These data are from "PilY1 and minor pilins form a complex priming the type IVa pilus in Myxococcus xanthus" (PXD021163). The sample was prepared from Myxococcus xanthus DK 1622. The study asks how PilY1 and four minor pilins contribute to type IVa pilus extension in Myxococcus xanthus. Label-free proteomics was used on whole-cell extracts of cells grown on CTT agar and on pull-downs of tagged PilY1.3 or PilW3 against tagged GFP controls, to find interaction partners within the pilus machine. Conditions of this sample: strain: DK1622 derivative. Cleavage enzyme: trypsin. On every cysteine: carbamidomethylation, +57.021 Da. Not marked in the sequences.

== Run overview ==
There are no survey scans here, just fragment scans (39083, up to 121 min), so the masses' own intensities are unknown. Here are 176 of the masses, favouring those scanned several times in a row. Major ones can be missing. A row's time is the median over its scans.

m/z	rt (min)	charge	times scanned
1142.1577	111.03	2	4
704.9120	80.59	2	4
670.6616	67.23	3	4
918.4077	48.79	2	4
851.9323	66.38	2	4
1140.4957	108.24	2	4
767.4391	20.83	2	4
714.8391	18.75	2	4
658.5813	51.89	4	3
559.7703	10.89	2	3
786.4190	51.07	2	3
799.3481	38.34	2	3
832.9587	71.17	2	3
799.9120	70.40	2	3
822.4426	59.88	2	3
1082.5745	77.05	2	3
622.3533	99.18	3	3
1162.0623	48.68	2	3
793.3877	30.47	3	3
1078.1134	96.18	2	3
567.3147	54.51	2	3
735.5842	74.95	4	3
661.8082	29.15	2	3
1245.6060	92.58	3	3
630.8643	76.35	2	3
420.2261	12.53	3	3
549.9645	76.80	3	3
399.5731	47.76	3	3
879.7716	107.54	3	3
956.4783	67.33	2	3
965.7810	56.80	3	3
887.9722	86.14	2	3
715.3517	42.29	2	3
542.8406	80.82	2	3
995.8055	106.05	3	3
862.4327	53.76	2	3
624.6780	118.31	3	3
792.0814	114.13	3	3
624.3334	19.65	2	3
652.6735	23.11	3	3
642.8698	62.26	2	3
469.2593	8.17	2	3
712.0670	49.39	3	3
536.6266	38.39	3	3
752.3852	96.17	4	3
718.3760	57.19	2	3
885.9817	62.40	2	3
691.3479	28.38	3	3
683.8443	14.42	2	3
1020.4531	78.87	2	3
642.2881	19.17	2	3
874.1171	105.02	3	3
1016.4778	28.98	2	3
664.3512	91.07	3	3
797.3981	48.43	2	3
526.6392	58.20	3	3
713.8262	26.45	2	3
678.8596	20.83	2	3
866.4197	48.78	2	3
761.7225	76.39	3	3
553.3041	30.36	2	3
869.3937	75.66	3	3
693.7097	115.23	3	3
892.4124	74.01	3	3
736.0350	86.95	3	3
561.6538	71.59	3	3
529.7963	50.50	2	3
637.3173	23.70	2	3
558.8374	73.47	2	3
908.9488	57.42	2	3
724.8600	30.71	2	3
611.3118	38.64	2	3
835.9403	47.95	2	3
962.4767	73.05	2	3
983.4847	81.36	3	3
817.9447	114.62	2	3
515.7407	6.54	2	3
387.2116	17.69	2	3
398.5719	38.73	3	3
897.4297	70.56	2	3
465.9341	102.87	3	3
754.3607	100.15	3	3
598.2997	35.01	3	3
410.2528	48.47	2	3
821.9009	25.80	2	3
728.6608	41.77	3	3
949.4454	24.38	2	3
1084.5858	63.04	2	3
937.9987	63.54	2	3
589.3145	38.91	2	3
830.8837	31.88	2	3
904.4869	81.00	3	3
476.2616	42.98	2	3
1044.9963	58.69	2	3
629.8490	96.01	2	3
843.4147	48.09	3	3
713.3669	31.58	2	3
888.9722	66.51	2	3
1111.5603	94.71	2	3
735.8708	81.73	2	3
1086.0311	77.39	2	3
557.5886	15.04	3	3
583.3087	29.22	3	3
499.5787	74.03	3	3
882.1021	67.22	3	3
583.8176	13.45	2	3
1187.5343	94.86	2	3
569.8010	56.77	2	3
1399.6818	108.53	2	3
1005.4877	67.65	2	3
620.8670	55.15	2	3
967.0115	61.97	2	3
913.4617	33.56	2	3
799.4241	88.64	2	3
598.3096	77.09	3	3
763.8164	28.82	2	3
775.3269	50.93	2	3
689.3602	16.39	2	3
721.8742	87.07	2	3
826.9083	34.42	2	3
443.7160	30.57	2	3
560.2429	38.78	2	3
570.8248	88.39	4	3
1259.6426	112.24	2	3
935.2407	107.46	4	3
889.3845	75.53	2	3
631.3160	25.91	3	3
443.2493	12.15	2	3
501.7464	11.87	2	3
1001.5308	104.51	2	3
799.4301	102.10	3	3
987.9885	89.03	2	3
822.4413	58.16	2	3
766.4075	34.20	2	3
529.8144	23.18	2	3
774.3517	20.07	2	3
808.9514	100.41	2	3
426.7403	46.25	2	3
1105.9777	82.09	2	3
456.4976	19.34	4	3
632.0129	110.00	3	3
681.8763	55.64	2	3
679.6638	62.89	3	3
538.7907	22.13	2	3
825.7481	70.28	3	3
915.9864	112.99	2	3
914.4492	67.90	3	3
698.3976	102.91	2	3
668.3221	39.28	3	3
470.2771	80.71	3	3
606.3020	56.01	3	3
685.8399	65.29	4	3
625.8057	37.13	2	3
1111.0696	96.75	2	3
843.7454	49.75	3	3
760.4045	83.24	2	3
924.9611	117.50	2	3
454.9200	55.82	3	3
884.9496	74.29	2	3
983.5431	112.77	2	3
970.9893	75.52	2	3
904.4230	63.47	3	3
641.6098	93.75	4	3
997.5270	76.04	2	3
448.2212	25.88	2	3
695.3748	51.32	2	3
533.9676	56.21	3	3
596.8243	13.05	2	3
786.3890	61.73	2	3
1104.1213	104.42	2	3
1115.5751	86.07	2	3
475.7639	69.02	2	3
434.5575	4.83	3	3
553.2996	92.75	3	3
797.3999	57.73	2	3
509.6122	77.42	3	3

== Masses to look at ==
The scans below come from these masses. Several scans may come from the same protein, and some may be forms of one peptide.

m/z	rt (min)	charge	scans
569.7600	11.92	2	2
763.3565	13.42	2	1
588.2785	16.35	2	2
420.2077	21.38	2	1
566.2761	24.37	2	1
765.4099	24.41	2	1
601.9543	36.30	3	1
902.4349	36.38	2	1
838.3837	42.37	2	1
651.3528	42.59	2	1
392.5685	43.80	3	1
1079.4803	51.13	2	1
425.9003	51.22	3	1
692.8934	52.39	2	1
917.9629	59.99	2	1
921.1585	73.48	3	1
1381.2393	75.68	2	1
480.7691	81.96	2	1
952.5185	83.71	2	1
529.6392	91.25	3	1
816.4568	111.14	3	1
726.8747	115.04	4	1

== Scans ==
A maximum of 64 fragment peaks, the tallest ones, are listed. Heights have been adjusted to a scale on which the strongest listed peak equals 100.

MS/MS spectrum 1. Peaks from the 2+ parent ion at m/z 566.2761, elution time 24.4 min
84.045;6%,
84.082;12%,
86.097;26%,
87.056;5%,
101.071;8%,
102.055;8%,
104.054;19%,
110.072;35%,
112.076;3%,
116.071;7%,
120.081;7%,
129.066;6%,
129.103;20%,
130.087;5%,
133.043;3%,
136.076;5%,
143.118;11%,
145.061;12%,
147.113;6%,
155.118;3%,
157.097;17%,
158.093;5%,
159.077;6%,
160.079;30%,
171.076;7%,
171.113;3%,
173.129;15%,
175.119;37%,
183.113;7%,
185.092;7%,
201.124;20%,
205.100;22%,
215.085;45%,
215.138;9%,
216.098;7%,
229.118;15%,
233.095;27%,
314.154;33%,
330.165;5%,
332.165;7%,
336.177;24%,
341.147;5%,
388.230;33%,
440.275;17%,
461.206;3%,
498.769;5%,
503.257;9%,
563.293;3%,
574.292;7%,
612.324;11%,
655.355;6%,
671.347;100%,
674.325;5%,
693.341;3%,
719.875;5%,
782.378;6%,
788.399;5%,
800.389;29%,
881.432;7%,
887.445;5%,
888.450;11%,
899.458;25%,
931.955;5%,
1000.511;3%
Top hit: MTVEPADGGVR [high]
Source protein: histidine kinase (MXAN_6015, Q1CZM3)
Peak assignments: 175.119 [y1], 388.230 [y4], 503.257 [y5], 574.292 [y6], 671.347 [y7], 336.177 [y7++], 800.389 [y8], 899.458 [y9], 1000.511 [y10], 233.095 [b2], 332.165 [b3], 461.206 [b4], 158.093 [y1-NH3], 782.378 [y8-H2O], 215.085 [b2-H2O], 314.154 [b3-H2O], 205.100 [a2], 129.103 [int GV-CO], 157.097 [int GV], 173.129 [int TV-CO], 183.113 [int TV-H2O], 201.124 [int TV], 229.118 [int VE], 330.165 [int TVE], 341.147 [int PADG], 84.045 [imm. E-H2O], 102.055 [imm. E], 104.054 [imm. M]

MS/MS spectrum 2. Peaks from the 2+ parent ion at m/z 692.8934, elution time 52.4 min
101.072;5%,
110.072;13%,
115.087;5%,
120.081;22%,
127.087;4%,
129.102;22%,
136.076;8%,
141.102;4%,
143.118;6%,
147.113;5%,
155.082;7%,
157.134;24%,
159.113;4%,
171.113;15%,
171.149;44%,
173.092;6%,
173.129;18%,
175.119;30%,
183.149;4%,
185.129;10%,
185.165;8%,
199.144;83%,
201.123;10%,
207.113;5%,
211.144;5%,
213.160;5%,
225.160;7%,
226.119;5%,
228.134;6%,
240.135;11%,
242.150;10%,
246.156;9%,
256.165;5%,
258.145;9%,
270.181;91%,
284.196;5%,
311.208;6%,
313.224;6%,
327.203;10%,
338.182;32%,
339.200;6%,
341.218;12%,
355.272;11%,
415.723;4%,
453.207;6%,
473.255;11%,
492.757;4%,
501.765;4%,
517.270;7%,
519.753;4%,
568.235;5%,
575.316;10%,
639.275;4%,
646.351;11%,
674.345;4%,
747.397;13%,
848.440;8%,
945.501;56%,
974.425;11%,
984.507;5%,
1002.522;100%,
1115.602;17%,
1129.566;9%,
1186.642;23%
Top hit: VVAIGPTTASALER [high]
Source protein: Uroporphyrinogen-III synthase (hemD, Q1D8Z7)
Peak assignments: 175.119 [y1], 575.316 [y5], 646.351 [y6], 747.397 [y7], 848.440 [y8], 945.501 [y9], 473.255 [y9++], 1002.522 [y10], 501.765 [y10++], 1115.602 [y11], 1186.642 [y12], 199.144 [b2], 270.181 [b3], 415.723 [y8-H2O++], 984.507 [y10-H2O], 492.757 [y10-H2O++], 171.149 [a2], 127.087 [int GP-CO], 143.118 [int VA-CO], 155.082 [int GP], 157.134 [int AI-CO], 171.113 [int VA], 173.092 [int TA], 185.129 [int AI], 242.150 [int AIG], 284.196 [int VAI], 341.218 [int VAIG]

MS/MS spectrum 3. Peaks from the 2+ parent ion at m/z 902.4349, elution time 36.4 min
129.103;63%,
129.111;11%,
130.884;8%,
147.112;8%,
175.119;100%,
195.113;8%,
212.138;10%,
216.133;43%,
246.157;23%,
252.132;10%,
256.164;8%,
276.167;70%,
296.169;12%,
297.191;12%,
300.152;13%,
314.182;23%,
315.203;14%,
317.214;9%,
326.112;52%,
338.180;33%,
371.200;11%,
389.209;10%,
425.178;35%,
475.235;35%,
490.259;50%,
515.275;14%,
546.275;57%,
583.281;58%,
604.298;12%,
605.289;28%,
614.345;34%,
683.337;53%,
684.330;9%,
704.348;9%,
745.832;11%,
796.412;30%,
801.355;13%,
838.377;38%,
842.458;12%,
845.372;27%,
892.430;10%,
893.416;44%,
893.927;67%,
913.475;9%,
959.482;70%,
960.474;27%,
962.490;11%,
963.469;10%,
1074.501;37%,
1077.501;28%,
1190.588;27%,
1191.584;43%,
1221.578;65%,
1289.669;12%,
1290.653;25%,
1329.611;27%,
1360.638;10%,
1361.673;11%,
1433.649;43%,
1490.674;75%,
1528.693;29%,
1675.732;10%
Top hit: KGQGPDFDYLHAHYR [high]
Source protein: 2-oxoisovalerate dehydrogenase subunit alpha (MXAN_4564, Q1D3P1)
Peak assignments: 175.119 [y1], 338.180 [y2], 475.235 [y3], 546.275 [y4], 683.337 [y5], 796.412 [y6], 959.482 [y7], 1074.501 [y8], 1221.578 [y9], 1433.649 [y11], 1490.674 [y12], 745.832 [y12++], 1675.732 [y14], 838.377 [y14++], 314.182 [b3], 371.200 [b4], 583.281 [b6], 845.372 [b8], 1329.611 [b12], 801.355 [y13-NH3++], 296.169 [b3-H2O], 893.416 [precursor-H2O++], 893.927 [precursor-NH3++]
Probable second peptide in the scan: SKVEAVLDASTVNTGNAK, 2+, precursor 902.48. Ions: 147.112 [y1], 216.133 [b2], 315.203 [b3], 389.209 [y4], 490.259 [y5], 515.275 [b5], 604.298 [y6], 614.345 [b6], 842.458 [b8], 1190.588 [y12], 1289.669 [y13]

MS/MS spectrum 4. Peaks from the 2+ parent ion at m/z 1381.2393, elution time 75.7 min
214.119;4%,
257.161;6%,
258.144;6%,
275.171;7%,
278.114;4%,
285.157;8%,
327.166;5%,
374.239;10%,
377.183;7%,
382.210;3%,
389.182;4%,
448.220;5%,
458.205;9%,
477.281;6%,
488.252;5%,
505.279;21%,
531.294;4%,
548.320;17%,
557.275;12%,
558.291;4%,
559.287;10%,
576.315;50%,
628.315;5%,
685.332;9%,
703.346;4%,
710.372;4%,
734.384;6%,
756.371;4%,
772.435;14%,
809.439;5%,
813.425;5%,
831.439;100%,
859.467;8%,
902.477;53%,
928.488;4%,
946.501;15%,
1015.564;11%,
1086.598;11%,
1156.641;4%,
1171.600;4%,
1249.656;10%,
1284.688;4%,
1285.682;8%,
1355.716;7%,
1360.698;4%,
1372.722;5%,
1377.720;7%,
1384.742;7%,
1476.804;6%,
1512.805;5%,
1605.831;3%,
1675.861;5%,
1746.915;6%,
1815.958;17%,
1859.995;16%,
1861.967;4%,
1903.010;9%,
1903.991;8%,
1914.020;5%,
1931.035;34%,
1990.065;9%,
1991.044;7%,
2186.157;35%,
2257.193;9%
Top hit: KYNVAPVSSPIEVQYAIAPGTAMVQK [high]
Source protein: 2-oxoisovalerate dehydrogenase subunit alpha (MXAN_4564, Q1D3P1)
Peak assignments: 275.171 [y2], 374.239 [y3], 734.384 [y7], 831.439 [y8], 902.477 [y9], 1015.564 [y10], 1086.598 [y11], 1249.656 [y12], 1377.720 [y13], 1476.804 [y14], 1605.831 [y15], 1815.958 [y17], 1903.010 [y18], 505.279 [b4], 576.315 [b5], 772.435 [b7], 859.467 [b8], 946.501 [b9], 1156.641 [b11], 1285.682 [b12], 1384.742 [b13], 1512.805 [b14], 1675.861 [b15], 1746.915 [b16], 1859.995 [b17], 1931.035 [b18], 2186.157 [b21], 2257.193 [b22], 257.161 [y2-H2O], 258.144 [y2-NH3], 813.425 [y8-H2O], 1360.698 [y13-NH3], 389.182 [b3-NH3], 488.252 [b4-NH3], 559.287 [b5-NH3], 928.488 [b9-H2O], 1914.020 [b18-NH3], 477.281 [a4], 548.320 [a5], 1372.722 [precursor-NH3++], 214.119 [int NV], 278.114 [int YN], 285.157 [int NVA], 327.166 [int APGT], 377.183 [int YNV], 382.210 [int NVAP], 448.220 [int YNVA], 458.205 [int PGTAM], 557.275 [int PGTAMV]

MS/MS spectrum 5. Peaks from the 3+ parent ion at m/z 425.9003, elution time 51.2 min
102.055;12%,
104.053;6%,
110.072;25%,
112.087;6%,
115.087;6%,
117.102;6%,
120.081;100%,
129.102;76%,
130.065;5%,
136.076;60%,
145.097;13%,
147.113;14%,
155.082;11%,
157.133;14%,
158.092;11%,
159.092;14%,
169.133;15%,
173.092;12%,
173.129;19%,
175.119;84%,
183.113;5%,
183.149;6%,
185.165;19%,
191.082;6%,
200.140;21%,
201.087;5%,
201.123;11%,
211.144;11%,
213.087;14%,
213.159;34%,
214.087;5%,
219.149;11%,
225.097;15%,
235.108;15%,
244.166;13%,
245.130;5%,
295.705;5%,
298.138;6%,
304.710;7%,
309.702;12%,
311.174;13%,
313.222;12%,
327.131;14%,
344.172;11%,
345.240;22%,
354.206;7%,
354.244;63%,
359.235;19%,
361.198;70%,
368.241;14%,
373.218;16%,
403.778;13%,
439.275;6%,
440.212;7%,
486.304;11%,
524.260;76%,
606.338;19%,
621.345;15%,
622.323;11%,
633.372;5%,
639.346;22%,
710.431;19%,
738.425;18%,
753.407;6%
Top hit: AKLPDNLYWR [high]
Source protein: Uncharacterized protein (MXAN_5484, Q1D146)
Peak assignments: 175.119 [y1], 361.198 [y2], 524.260 [y3], 200.140 [b2], 313.222 [b3], 639.346 [b6], 158.092 [y1-NH3], 344.172 [y2-NH3], 183.113 [b2-NH3], 622.323 [b6-NH3], 311.174 [b6-H2O++], 327.131 [int PDN], 440.212 [int LPDN], 112.087 [imm. R-NH3], 136.076 [imm. Y], 159.092 [imm. W]

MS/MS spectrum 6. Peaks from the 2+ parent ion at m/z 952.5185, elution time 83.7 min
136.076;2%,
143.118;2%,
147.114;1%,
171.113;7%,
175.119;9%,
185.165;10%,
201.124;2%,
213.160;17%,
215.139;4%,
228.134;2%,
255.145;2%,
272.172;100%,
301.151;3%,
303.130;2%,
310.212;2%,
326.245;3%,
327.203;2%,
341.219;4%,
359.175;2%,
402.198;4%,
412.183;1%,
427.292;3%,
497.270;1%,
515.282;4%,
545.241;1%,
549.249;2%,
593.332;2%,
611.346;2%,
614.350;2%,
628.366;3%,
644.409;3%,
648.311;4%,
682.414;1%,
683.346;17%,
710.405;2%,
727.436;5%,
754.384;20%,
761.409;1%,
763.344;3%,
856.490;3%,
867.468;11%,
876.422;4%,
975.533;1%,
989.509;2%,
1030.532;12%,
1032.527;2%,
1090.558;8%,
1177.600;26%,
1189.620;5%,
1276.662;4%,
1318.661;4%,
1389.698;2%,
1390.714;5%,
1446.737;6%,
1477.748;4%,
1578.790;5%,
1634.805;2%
Top hit: VLITSNVFYIAPQADPR [low]; alternatively VLLTSNVFYIAPQADPR [low]
The sequence fits with Ile and with Leu.
Source protein: Efflux transporter, HAE1 family, MFP subunit (MXAN_5031, Q1D2D7)
Peak assignments, assuming the first: 175.119 [y1], 272.172 [y2], 683.346 [y6], 754.384 [y7], 867.468 [y8], 1030.532 [y9], 1177.600 [y10], 1276.662 [y11], 1390.714 [y12], 1477.748 [y13], 1578.790 [y14], 213.160 [b2], 326.245 [b3], 427.292 [b4], 628.366 [b6], 727.436 [b7], 255.145 [y2-NH3], 611.346 [b6-NH3], 710.405 [b7-NH3], 856.490 [b8-H2O], 185.165 [a2], 215.139 [int IT], 301.151 [int SNV], 303.130 [int TSN], 402.198 [int TSNV], 412.183 [int PQAD], 136.076 [imm. Y]

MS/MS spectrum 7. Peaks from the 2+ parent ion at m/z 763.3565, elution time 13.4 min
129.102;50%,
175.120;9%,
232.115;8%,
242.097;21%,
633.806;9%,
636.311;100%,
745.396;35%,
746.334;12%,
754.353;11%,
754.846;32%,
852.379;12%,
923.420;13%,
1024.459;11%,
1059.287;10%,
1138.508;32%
Top hit: QMKNTATDPYSGGR [high]
Source protein: 2-oxoisovalerate dehydrogenase subunit alpha (MXAN_4564, Q1D3P1)
Peak assignments: 175.120 [y1], 636.311 [y6], 852.379 [y8], 923.420 [y9], 1024.459 [y10], 1138.508 [y11], 633.806 [y12++], 242.097 [b2-H2O], 232.115 [a2], 754.353 [precursor-H2O++], 754.846 [precursor-NH3++]

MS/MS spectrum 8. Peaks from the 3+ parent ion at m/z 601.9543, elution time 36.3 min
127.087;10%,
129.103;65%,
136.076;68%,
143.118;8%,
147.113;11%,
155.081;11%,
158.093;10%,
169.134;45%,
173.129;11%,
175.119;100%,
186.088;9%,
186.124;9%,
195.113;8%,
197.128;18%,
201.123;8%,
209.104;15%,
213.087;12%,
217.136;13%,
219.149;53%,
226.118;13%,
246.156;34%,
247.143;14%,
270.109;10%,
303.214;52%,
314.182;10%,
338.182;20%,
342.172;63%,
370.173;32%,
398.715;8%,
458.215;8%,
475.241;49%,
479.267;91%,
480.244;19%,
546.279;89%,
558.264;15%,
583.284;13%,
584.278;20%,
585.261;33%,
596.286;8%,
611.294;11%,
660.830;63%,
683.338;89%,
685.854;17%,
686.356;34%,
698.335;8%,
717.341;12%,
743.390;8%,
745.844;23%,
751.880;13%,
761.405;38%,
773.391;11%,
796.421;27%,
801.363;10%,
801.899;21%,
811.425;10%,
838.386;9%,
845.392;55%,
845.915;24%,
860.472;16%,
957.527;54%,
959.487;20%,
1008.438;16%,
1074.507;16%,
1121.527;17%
Same neutral mass as scan 3, at another charge and at about the same time. The peaks in common include scan 3's y3, y4, y5, y6, y7, y8, y12++ and y14++.
Top hit: KGQGPDFDYLHAHYR [fairly high]
Source protein: 2-oxoisovalerate dehydrogenase subunit alpha (MXAN_4564, Q1D3P1)
Peak assignments: 175.119 [y1], 338.182 [y2], 475.241 [y3], 546.279 [y4], 683.338 [y5], 342.172 [y5++], 796.421 [y6], 398.715 [y6++], 959.487 [y7], 480.244 [y7++], 1074.507 [y8], 611.294 [y9++], 745.844 [y12++], 838.386 [y14++], 186.124 [b2], 314.182 [b3], 583.284 [b6], 1008.438 [b9], 1121.527 [b10], 158.093 [y1-NH3], 458.215 [y3-NH3], 801.363 [y13-NH3++], 226.118 [b5-NH3++], 596.286 [precursor-NH3+++], 127.087 [int GP-CO], 155.081 [int GP], 186.088 [int GQ], 209.104 [int HA], 213.087 [int PD], 270.109 [int GPD], 136.076 [imm. Y]

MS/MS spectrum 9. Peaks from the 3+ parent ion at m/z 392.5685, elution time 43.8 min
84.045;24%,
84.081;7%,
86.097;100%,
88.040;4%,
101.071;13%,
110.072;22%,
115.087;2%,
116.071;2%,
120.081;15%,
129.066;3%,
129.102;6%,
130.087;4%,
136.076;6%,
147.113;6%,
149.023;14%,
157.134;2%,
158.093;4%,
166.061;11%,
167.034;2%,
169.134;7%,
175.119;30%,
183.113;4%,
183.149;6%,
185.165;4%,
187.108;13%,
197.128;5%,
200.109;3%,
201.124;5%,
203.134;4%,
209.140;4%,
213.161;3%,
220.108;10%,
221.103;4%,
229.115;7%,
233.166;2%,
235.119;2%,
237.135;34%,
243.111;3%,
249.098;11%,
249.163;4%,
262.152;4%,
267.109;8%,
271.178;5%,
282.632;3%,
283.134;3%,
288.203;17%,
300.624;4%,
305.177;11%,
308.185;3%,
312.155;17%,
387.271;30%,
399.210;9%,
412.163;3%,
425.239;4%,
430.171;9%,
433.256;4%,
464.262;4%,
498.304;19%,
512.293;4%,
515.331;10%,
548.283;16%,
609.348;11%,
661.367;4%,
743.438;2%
Top hit: VHPVDLQVIR [high]
Source protein: Uncharacterized protein (MXAN_5484, Q1D146)
Peak assignments: 175.119 [y1], 288.203 [y2], 387.271 [y3], 515.331 [y4], 743.438 [y6], 237.135 [b2], 433.256 [b4], 548.283 [b5], 661.367 [b6], 158.093 [y1-NH3], 271.178 [y2-NH3], 498.304 [y4-NH3], 209.140 [a2], 169.134 [int PV-CO], 185.165 [int VI-CO], 197.128 [int PV], 213.161 [int VI], 235.119 [int HP], 312.155 [int PVD], 425.239 [int PVDL], 84.045 [imm. Q-NH3], 86.097 [imm. L/I], 88.040 [imm. D], 101.071 [imm. Q], 110.072 [imm. H]

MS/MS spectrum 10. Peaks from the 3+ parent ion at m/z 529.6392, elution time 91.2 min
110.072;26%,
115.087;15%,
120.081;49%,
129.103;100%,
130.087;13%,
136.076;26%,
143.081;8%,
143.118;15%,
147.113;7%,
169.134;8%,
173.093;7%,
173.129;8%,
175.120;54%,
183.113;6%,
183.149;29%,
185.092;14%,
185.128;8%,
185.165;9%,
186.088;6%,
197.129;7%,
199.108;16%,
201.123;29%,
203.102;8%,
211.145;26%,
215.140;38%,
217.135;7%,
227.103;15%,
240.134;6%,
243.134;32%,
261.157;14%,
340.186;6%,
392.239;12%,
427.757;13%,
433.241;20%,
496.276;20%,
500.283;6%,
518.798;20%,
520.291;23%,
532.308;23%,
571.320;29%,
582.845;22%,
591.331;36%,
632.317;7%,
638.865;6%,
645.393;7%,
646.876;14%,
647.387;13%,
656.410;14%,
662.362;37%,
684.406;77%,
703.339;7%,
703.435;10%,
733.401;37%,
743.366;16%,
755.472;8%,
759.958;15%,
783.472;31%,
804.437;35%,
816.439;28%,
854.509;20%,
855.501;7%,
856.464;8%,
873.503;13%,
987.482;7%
Top hit: RLTEALVAAAATMLR [high]
Source protein: histidine kinase (MXAN_6015, Q1CZM3)
Peak assignments: 175.120 [y1], 520.291 [y4], 591.331 [y5], 662.362 [y6], 733.401 [y7], 804.437 [y8], 500.283 [b4], 571.320 [b5], 684.406 [b6], 783.472 [b7], 392.239 [b7++], 854.509 [b8], 427.757 [b8++], 656.410 [a6], 755.472 [a7]

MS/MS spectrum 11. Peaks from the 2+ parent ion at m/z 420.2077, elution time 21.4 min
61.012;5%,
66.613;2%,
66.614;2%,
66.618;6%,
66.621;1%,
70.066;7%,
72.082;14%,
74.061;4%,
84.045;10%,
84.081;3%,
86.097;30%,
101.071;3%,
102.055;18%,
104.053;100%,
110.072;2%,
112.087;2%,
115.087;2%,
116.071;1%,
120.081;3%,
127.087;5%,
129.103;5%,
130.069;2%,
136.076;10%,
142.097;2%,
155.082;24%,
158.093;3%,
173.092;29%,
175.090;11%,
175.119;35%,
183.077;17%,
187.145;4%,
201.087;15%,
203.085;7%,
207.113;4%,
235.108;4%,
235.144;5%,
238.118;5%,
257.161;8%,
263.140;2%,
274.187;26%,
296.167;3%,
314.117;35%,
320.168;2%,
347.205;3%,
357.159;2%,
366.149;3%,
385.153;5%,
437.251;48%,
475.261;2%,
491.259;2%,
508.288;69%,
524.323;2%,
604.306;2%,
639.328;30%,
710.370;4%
Top hit: EAMAYVR [high]
Source protein: 2-oxoisovalerate dehydrogenase subunit alpha (MXAN_4564, Q1D3P1)
Peak assignments: 175.119 [y1], 274.187 [y2], 437.251 [y3], 508.288 [y4], 639.328 [y5], 320.168 [y5++], 710.370 [y6], 201.087 [b2], 158.093 [y1-NH3], 257.161 [y2-NH3], 491.259 [y4-NH3], 183.077 [b2-H2O], 314.117 [b3-H2O], 385.153 [b4-H2O], 102.055 [a1], 173.092 [a2], 175.090 [int AM-CO], 203.085 [int AM], 207.113 [int AY-CO], 235.108 [int AY], 235.144 [int YV-CO], 263.140 [int YV], 366.149 [int MAY], 72.082 [imm. V], 84.045 [imm. E-H2O], 104.053 [imm. M], 112.087 [imm. R-NH3], 136.076 [imm. Y]

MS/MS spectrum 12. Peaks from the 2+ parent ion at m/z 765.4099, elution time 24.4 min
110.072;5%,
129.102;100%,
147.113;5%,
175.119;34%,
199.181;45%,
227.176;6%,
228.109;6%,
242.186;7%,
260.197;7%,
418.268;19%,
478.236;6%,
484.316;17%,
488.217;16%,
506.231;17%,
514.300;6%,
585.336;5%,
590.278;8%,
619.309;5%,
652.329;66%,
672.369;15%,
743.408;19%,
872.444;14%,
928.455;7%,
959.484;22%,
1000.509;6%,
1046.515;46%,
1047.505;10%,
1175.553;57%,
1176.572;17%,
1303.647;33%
Top hit: LIKESSEASAPLER [high]
Source protein: 2-oxoisovalerate dehydrogenase subunit alpha (MXAN_4564, Q1D3P1)
Peak assignments: 175.119 [y1], 514.300 [y4], 585.336 [y5], 672.369 [y6], 743.408 [y7], 872.444 [y8], 959.484 [y9], 1046.515 [y10], 1175.553 [y11], 1303.647 [y12], 652.329 [y12++], 227.176 [b2], 484.316 [b4], 928.455 [b9-NH3], 199.181 [a2], 242.186 [int IK]

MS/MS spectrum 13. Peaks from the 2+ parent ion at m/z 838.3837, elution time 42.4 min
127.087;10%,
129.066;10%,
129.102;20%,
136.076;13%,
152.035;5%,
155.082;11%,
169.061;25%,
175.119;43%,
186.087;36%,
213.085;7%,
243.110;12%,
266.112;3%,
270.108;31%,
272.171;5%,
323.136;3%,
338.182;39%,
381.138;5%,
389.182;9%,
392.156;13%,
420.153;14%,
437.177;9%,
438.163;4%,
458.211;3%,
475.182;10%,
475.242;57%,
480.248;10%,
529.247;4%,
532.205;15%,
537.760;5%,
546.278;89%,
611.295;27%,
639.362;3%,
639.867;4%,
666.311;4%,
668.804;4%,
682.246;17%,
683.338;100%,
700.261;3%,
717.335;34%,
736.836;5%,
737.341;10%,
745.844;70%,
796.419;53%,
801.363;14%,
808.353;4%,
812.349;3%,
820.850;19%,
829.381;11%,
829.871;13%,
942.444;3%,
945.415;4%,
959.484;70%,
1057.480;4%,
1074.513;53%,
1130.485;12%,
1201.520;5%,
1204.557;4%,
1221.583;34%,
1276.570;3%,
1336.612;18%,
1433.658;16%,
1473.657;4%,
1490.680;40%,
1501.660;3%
Against scan 8, this peptide measures about 128.09 Da lighter. Shared peaks include that scan's y4, y5, y6, y7, y7++, y8, y9++ and y12++. Moved by the same mass: that scan's b3 to 186.087 (b2 here).
Top hit: GQGPDFDYLHAHYR [high]
Source protein: 2-oxoisovalerate dehydrogenase subunit alpha (MXAN_4564, Q1D3P1)
Peak assignments: 175.119 [y1], 338.182 [y2], 475.242 [y3], 546.278 [y4], 683.338 [y5], 796.419 [y6], 959.484 [y7], 480.248 [y7++], 1074.513 [y8], 537.760 [y8++], 1221.583 [y9], 611.295 [y9++], 1336.612 [y10], 668.804 [y10++], 1433.658 [y11], 717.335 [y11++], 1490.680 [y12], 745.844 [y12++], 186.087 [b2], 243.110 [b3], 1130.485 [b10], 1201.520 [b11], 1501.660 [b13], 458.211 [y3-NH3], 529.247 [y4-NH3], 666.311 [y5-NH3], 1057.480 [y8-NH3], 1204.557 [y9-NH3], 1473.657 [y12-NH3], 736.836 [y12-H2O++], 801.363 [y13-NH3++], 169.061 [b2-NH3], 323.136 [b4-NH3], 437.177 [b5-H2O], 438.163 [b5-NH3], 700.261 [b7-NH3], 829.381 [precursor-H2O++], 829.871 [precursor-NH3++], 127.087 [int GP-CO], 155.082 [int GP], 213.085 [int PD], 270.108 [int GPD], 475.182 [int PDFD], 136.076 [imm. Y]

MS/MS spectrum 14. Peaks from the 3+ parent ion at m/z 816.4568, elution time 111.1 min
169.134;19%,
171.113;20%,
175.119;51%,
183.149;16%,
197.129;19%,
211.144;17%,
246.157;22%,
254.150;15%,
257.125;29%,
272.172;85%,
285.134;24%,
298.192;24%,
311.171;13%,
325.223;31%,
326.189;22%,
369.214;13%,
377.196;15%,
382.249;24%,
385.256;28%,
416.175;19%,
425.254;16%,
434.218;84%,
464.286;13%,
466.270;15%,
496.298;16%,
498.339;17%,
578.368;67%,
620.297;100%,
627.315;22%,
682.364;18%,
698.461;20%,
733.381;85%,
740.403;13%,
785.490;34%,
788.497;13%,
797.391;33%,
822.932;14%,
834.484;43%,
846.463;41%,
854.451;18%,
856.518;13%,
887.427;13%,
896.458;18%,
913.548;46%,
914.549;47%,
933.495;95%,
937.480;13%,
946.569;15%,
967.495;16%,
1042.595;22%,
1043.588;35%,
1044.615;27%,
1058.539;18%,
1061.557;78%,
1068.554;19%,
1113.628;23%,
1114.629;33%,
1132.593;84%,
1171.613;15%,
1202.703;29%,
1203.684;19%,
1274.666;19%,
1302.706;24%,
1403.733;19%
Top hit: unassigned
Several fragments fit a peptide of similar m/z: FHMPFVQLGLCAEGASSLLIPR, 3+, precursor 815.09. Ions: 175.119 [y1], 272.172 [y2], 285.134 [b2], 385.256 [y3], 416.175 [b3], 498.339 [y4], 785.490 [y7], 887.427 [b7], 913.548 [y9], 1042.595 [y10], 1113.628 [y11]

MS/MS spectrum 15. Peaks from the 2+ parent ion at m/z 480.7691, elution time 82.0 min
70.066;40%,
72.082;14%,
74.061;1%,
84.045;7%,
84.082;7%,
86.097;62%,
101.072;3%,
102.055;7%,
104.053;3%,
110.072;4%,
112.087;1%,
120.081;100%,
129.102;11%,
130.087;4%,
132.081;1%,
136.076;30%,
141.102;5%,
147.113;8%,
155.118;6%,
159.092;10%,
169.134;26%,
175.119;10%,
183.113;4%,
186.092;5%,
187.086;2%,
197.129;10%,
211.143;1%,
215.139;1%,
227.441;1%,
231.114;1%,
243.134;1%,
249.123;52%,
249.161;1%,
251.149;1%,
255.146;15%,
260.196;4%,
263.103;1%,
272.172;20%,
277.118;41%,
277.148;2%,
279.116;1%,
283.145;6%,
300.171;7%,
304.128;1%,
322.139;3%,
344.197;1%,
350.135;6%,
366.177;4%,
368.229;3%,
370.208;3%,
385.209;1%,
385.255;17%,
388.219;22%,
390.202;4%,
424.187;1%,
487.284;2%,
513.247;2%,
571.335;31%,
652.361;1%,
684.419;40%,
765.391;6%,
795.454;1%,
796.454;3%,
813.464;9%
Top hit: FELWLPR [high]
Source protein: histidine kinase (MXAN_6015, Q1CZM3)
Peak assignments: 175.119 [y1], 272.172 [y2], 385.255 [y3], 571.335 [y4], 684.419 [y5], 813.464 [y6], 277.118 [b2], 390.202 [b3], 255.146 [y2-NH3], 368.229 [y3-NH3], 795.454 [y6-H2O], 249.123 [a2], 211.143 [int LP], 215.139 [int EL-CO], 243.134 [int EL], 300.171 [int LW], 70.066 [imm. P], 84.045 [imm. E-H2O], 86.097 [imm. L/I], 102.055 [imm. E], 112.087 [imm. R-NH3], 120.081 [imm. F], 159.092 [imm. W]

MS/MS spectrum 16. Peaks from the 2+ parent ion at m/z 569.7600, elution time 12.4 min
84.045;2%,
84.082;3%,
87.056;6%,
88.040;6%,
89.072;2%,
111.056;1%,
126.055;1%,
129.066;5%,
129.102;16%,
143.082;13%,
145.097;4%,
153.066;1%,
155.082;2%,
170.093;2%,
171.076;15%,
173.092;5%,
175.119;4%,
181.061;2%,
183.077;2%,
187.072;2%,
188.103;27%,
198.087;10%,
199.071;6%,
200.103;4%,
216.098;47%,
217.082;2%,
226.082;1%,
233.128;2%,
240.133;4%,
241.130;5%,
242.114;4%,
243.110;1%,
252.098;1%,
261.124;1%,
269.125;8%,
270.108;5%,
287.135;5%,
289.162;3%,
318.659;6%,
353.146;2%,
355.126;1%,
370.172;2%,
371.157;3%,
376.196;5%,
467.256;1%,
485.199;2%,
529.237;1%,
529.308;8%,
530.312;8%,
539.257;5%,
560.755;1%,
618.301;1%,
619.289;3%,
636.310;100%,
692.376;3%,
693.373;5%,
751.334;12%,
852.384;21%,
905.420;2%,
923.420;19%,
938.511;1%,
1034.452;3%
Compared with scan 7, this peptide measures about 387.19 Da lighter. The peaks in common include scan 7's y1, y6, y8 and y9.
Top hit: NTATDPYSGGR [high]
Source protein: 2-oxoisovalerate dehydrogenase subunit alpha (MXAN_4564, Q1D3P1)
Peak assignments: 175.119 [y1], 289.162 [y3], 376.196 [y4], 539.257 [y5], 636.310 [y6], 318.659 [y6++], 751.334 [y7], 852.384 [y8], 923.420 [y9], 216.098 [b2], 287.135 [b3], 261.124 [y5-H2O++], 618.301 [y6-H2O], 619.289 [y6-NH3], 198.087 [b2-H2O], 199.071 [b2-NH3], 269.125 [b3-H2O], 270.108 [b3-NH3], 370.172 [b4-H2O], 371.157 [b4-NH3], 485.199 [b5-H2O], 87.056 [a1], 188.103 [a2], 560.755 [precursor-H2O++], 145.097 [int TA-CO], 155.082 [int TA-H2O], 173.092 [int TA], 217.082 [int TD], 88.040 [imm. D]

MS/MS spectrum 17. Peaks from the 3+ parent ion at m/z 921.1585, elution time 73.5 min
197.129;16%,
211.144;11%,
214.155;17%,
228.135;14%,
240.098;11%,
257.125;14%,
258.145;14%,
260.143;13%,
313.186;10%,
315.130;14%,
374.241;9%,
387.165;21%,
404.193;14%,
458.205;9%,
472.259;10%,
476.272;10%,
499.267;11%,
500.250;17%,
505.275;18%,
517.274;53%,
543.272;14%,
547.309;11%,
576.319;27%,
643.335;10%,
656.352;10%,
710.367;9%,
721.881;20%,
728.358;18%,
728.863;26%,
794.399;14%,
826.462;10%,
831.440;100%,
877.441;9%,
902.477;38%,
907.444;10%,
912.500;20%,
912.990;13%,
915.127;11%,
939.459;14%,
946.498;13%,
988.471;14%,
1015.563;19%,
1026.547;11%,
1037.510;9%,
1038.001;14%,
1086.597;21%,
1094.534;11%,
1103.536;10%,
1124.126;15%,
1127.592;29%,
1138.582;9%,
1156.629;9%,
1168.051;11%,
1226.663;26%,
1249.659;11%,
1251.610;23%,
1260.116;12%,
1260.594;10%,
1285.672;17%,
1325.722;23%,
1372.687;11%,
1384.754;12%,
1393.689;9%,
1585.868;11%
Same neutral mass as scan 4, in a different charge state, but 2 min earlier. Recurring here: that scan's b12, b13, y3, y8, y9, y10, y11 and y12.
Top hit: KYNVAPVSSPIEVQYAIAPGTAMVQK [fairly high]
Source protein: 2-oxoisovalerate dehydrogenase subunit alpha (MXAN_4564, Q1D3P1)
Peak assignments: 374.241 [y3], 831.440 [y8], 902.477 [y9], 1015.563 [y10], 1086.597 [y11], 1249.659 [y12], 505.275 [b4], 576.319 [b5], 946.498 [b9], 1156.629 [b11], 1285.672 [b12], 643.335 [b12++], 1384.754 [b13], 258.145 [y2-NH3], 794.399 [y15-H2O++], 1226.663 [y24-H2O++], 656.352 [b6-NH3], 458.205 [int PGTAM]

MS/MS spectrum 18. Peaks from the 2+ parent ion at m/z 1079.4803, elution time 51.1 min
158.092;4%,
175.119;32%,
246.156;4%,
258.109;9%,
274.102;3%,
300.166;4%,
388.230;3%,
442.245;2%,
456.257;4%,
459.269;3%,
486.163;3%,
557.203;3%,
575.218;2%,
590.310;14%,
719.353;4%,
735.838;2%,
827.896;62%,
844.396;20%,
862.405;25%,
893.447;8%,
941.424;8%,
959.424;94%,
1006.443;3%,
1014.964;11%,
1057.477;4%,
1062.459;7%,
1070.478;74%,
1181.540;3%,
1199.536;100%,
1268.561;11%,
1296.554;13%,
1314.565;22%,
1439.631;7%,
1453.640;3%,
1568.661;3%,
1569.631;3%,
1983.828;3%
Top hit: EQMDALRN(deam)SYTEEMAAAAR [high]
Source protein: 2-oxoisovalerate dehydrogenase subunit alpha (MXAN_4564, Q1D3P1)
Peak assignments: 175.119 [y1], 246.156 [y2], 388.230 [y4], 459.269 [y5], 590.310 [y6], 719.353 [y7], 1199.536 [y11], 1314.565 [y12], 735.838 [y13++], 827.896 [y15++], 1014.964 [y18++], 258.109 [b2], 575.218 [b5], 844.396 [b7], 959.424 [b8], 1439.631 [b12], 1568.661 [b13], 1983.828 [b18], 158.092 [y1-NH3], 300.166 [y3-NH3], 442.245 [y5-NH3], 1181.540 [y11-H2O], 1296.554 [y12-H2O], 1453.640 [y13-NH3], 1006.443 [y18-NH3++], 486.163 [b4-H2O], 557.203 [b5-H2O], 941.424 [b8-H2O], 1070.478 [precursor-H2O++], 456.257 [int DALR]

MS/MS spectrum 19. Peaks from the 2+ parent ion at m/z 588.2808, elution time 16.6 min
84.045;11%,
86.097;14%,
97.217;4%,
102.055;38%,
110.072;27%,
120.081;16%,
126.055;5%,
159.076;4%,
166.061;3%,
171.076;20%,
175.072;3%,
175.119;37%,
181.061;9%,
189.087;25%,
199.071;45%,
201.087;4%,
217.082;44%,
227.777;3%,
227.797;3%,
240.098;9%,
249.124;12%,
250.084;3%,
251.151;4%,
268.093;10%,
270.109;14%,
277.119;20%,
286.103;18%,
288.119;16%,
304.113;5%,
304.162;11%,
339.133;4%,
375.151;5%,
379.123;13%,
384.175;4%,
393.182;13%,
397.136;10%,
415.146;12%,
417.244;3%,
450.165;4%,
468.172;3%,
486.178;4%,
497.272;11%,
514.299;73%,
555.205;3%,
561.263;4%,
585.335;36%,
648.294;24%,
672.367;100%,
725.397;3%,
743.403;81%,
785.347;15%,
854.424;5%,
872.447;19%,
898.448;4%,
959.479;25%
Against scan 12, the neutral mass is about 354.26 Da lighter. Shared peaks include that scan's y1, y4, y5, y6, y7, y8 and y9.
Top hit: ESSEASAPLER [high]
Source protein: 2-oxoisovalerate dehydrogenase subunit alpha (MXAN_4564, Q1D3P1)
Peak assignments: 175.119 [y1], 304.162 [y2], 417.244 [y3], 514.299 [y4], 585.335 [y5], 672.367 [y6], 743.403 [y7], 872.447 [y8], 959.479 [y9], 217.082 [b2], 304.113 [b3], 497.272 [y4-NH3], 725.397 [y7-H2O], 199.071 [b2-H2O], 286.103 [b3-H2O], 415.146 [b4-H2O], 486.178 [b5-H2O], 102.055 [a1], 189.087 [a2], 159.076 [int AS], 175.072 [int SS], 201.087 [int EA], 270.109 [int SEA-H2O], 288.119 [int SEA], 375.151 [int SSEA], 84.045 [imm. E-H2O], 86.097 [imm. L/I]

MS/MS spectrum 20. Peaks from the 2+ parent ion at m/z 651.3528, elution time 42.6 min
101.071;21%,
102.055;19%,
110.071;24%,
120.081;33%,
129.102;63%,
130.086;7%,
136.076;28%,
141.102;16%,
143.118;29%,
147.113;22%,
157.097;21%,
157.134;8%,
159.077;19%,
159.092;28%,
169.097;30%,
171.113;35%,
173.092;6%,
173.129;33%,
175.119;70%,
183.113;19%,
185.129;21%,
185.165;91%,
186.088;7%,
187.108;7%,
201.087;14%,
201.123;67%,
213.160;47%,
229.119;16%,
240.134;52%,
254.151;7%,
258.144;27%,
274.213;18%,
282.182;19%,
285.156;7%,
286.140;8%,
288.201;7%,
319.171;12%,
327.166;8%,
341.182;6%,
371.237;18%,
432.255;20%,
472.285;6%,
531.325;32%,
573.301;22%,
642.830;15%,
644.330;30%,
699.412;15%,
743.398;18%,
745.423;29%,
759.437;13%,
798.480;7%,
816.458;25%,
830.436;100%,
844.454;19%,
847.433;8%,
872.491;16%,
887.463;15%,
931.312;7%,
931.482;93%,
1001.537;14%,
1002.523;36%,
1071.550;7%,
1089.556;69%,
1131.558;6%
Top hit: VLSADATVEQIR [fairly high]
Source protein: Uncharacterized protein (MXAN_5484, Q1D146)
Peak assignments: 175.119 [y1], 288.201 [y2], 745.423 [y6], 816.458 [y7], 931.482 [y8], 1002.523 [y9], 1089.556 [y10], 213.160 [b2], 1071.550 [y10-H2O], 282.182 [b3-H2O], 185.165 [a2], 101.071 [imm. Q], 102.055 [imm. E]

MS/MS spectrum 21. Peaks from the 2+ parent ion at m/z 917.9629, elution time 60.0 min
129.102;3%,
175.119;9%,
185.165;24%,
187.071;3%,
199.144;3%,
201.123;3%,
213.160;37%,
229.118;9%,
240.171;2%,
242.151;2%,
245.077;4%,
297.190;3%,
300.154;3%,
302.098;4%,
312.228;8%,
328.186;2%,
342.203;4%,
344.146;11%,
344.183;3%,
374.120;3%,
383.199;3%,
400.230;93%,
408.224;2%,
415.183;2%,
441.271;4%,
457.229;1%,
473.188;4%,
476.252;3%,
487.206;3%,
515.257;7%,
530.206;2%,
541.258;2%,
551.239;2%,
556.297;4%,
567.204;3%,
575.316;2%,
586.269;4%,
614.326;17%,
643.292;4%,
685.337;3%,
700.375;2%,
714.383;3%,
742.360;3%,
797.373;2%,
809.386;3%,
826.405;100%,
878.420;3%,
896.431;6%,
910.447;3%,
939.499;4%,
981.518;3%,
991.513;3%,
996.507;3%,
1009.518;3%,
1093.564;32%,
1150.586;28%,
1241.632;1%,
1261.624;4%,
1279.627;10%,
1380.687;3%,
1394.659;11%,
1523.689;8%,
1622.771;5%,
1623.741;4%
Top hit: LVVEDEGPGIPDVDPQR [high]
Source protein: histidine kinase (MXAN_6015, Q1CZM3)
Peak assignments: 175.119 [y1], 400.230 [y3], 515.257 [y4], 614.326 [y5], 826.405 [y7], 996.507 [y9], 1093.564 [y10], 1150.586 [y11], 1279.627 [y12], 1394.659 [y13], 1523.689 [y14], 1622.771 [y15], 213.160 [b2], 312.228 [b3], 441.271 [b4], 556.297 [b5], 685.337 [b6], 742.360 [b7], 896.431 [b9], 1009.518 [b10], 383.199 [y3-NH3], 809.386 [y7-NH3], 1261.624 [y12-H2O], 878.420 [b9-H2O], 991.513 [b10-H2O], 185.165 [a2], 981.518 [a10], 187.071 [int EG], 199.144 [int VV], 201.123 [int VE-CO], 229.118 [int VE], 245.077 [int ED], 302.098 [int DEG], 328.186 [int VVE], 344.146 [int VED], 374.120 [int EDE], 473.188 [int VEDE]

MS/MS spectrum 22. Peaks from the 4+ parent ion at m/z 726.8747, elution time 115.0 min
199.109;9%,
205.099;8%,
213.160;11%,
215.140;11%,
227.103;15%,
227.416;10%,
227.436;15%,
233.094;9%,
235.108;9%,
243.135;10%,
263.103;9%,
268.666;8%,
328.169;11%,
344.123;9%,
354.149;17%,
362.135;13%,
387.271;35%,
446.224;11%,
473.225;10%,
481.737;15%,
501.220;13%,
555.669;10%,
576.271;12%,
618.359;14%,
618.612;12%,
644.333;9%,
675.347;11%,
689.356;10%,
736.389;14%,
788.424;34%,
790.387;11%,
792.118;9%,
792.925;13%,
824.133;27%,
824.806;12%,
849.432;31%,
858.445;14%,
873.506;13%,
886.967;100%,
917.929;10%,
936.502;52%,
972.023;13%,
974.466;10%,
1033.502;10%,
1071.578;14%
Top hit: EAHLGPTGQAAVGMLEEEAIRLEDIVR [fairly high]
Source protein: histidine kinase (MXAN_6015, Q1CZM3)
Peak assignments: 387.271 [y3], 736.389 [y12++], 792.925 [y13++], 858.445 [y14++], 886.967 [y15++], 936.502 [y16++], 972.023 [y17++], 1071.578 [y19++], 446.224 [b9++], 481.737 [b10++], 1033.502 [b11], 243.135 [y4-NH3++], 849.432 [y14-H2O++], 473.225 [b10-NH3++], 199.109 [int PT], 213.160 [int IV], 501.220 [int LEEE]

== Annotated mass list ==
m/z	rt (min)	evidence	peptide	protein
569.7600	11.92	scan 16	NTATDPYSGGR	2-oxoisovalerate dehydrogenase subunit alpha (Q1D3P1)
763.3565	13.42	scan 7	QMKNTATDPYSGGR	2-oxoisovalerate dehydrogenase subunit alpha (Q1D3P1)
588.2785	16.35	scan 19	ESSEASAPLER	2-oxoisovalerate dehydrogenase subunit alpha (Q1D3P1)
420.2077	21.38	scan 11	EAMAYVR	2-oxoisovalerate dehydrogenase subunit alpha (Q1D3P1)
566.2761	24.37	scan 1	MTVEPADGGVR	histidine kinase (Q1CZM3)
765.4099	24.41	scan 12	LIKESSEASAPLER	2-oxoisovalerate dehydrogenase subunit alpha (Q1D3P1)
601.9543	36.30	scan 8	KGQGPDFDYLHAHYR	2-oxoisovalerate dehydrogenase subunit alpha (Q1D3P1)
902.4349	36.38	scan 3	KGQGPDFDYLHAHYR	2-oxoisovalerate dehydrogenase subunit alpha (Q1D3P1)
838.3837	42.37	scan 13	GQGPDFDYLHAHYR	2-oxoisovalerate dehydrogenase subunit alpha (Q1D3P1)
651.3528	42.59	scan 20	VLSADATVEQIR	Uncharacterized protein (Q1D146)
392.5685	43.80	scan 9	VHPVDLQVIR	Uncharacterized protein (Q1D146)
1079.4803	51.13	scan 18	EQMDALRN(deam)SYTEEMAAAAR	2-oxoisovalerate dehydrogenase subunit alpha (Q1D3P1)
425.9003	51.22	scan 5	AKLPDNLYWR	Uncharacterized protein (Q1D146)
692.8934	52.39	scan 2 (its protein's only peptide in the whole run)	VVAIGPTTASALER	hemD (rests on one peptide)
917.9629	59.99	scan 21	LVVEDEGPGIPDVDPQR	histidine kinase (Q1CZM3)
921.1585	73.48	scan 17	KYNVAPVSSPIEVQYAIAPGTAMVQK	2-oxoisovalerate dehydrogenase subunit alpha (Q1D3P1)
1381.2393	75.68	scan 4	KYNVAPVSSPIEVQYAIAPGTAMVQK	2-oxoisovalerate dehydrogenase subunit alpha (Q1D3P1)
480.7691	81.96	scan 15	FELWLPR	histidine kinase (Q1CZM3)
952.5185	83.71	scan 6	VLITSNVFYIAPQADPR (I or L uncertain)	Efflux transporter, HAE1 family, MFP subunit (Q1D2D7)
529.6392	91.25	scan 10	RLTEALVAAAATMLR	histidine kinase (Q1CZM3)
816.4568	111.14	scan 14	unassigned	-
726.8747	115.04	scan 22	EAHLGPTGQAAVGMLEEEAIRLEDIVR	histidine kinase (Q1CZM3)

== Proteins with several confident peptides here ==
- Scans 1, 10, 15, 21 and 22: 5 peptides of histidine kinase (MXAN_6015, Q1CZM3). These scans cover residues 133-147, 357-383, 464-491 and 534-540 of its 548 residues.
- Scans 3, 4, 7, 8, 11, 12, 13, 16, 17, 18 and 19: 9 peptides of 2-oxoisovalerate dehydrogenase subunit alpha (MXAN_4564, Q1D3P1). These scans cover residues 6-19, 70-84, 102-115, 125-150, 240-246 and 296-314 of its 336 residues.
- Scans 5, 9 and 20: 3 peptides of Uncharacterized protein (MXAN_5484, Q1D146). These scans cover residues 107-126 and 154-165 of its 243 residues.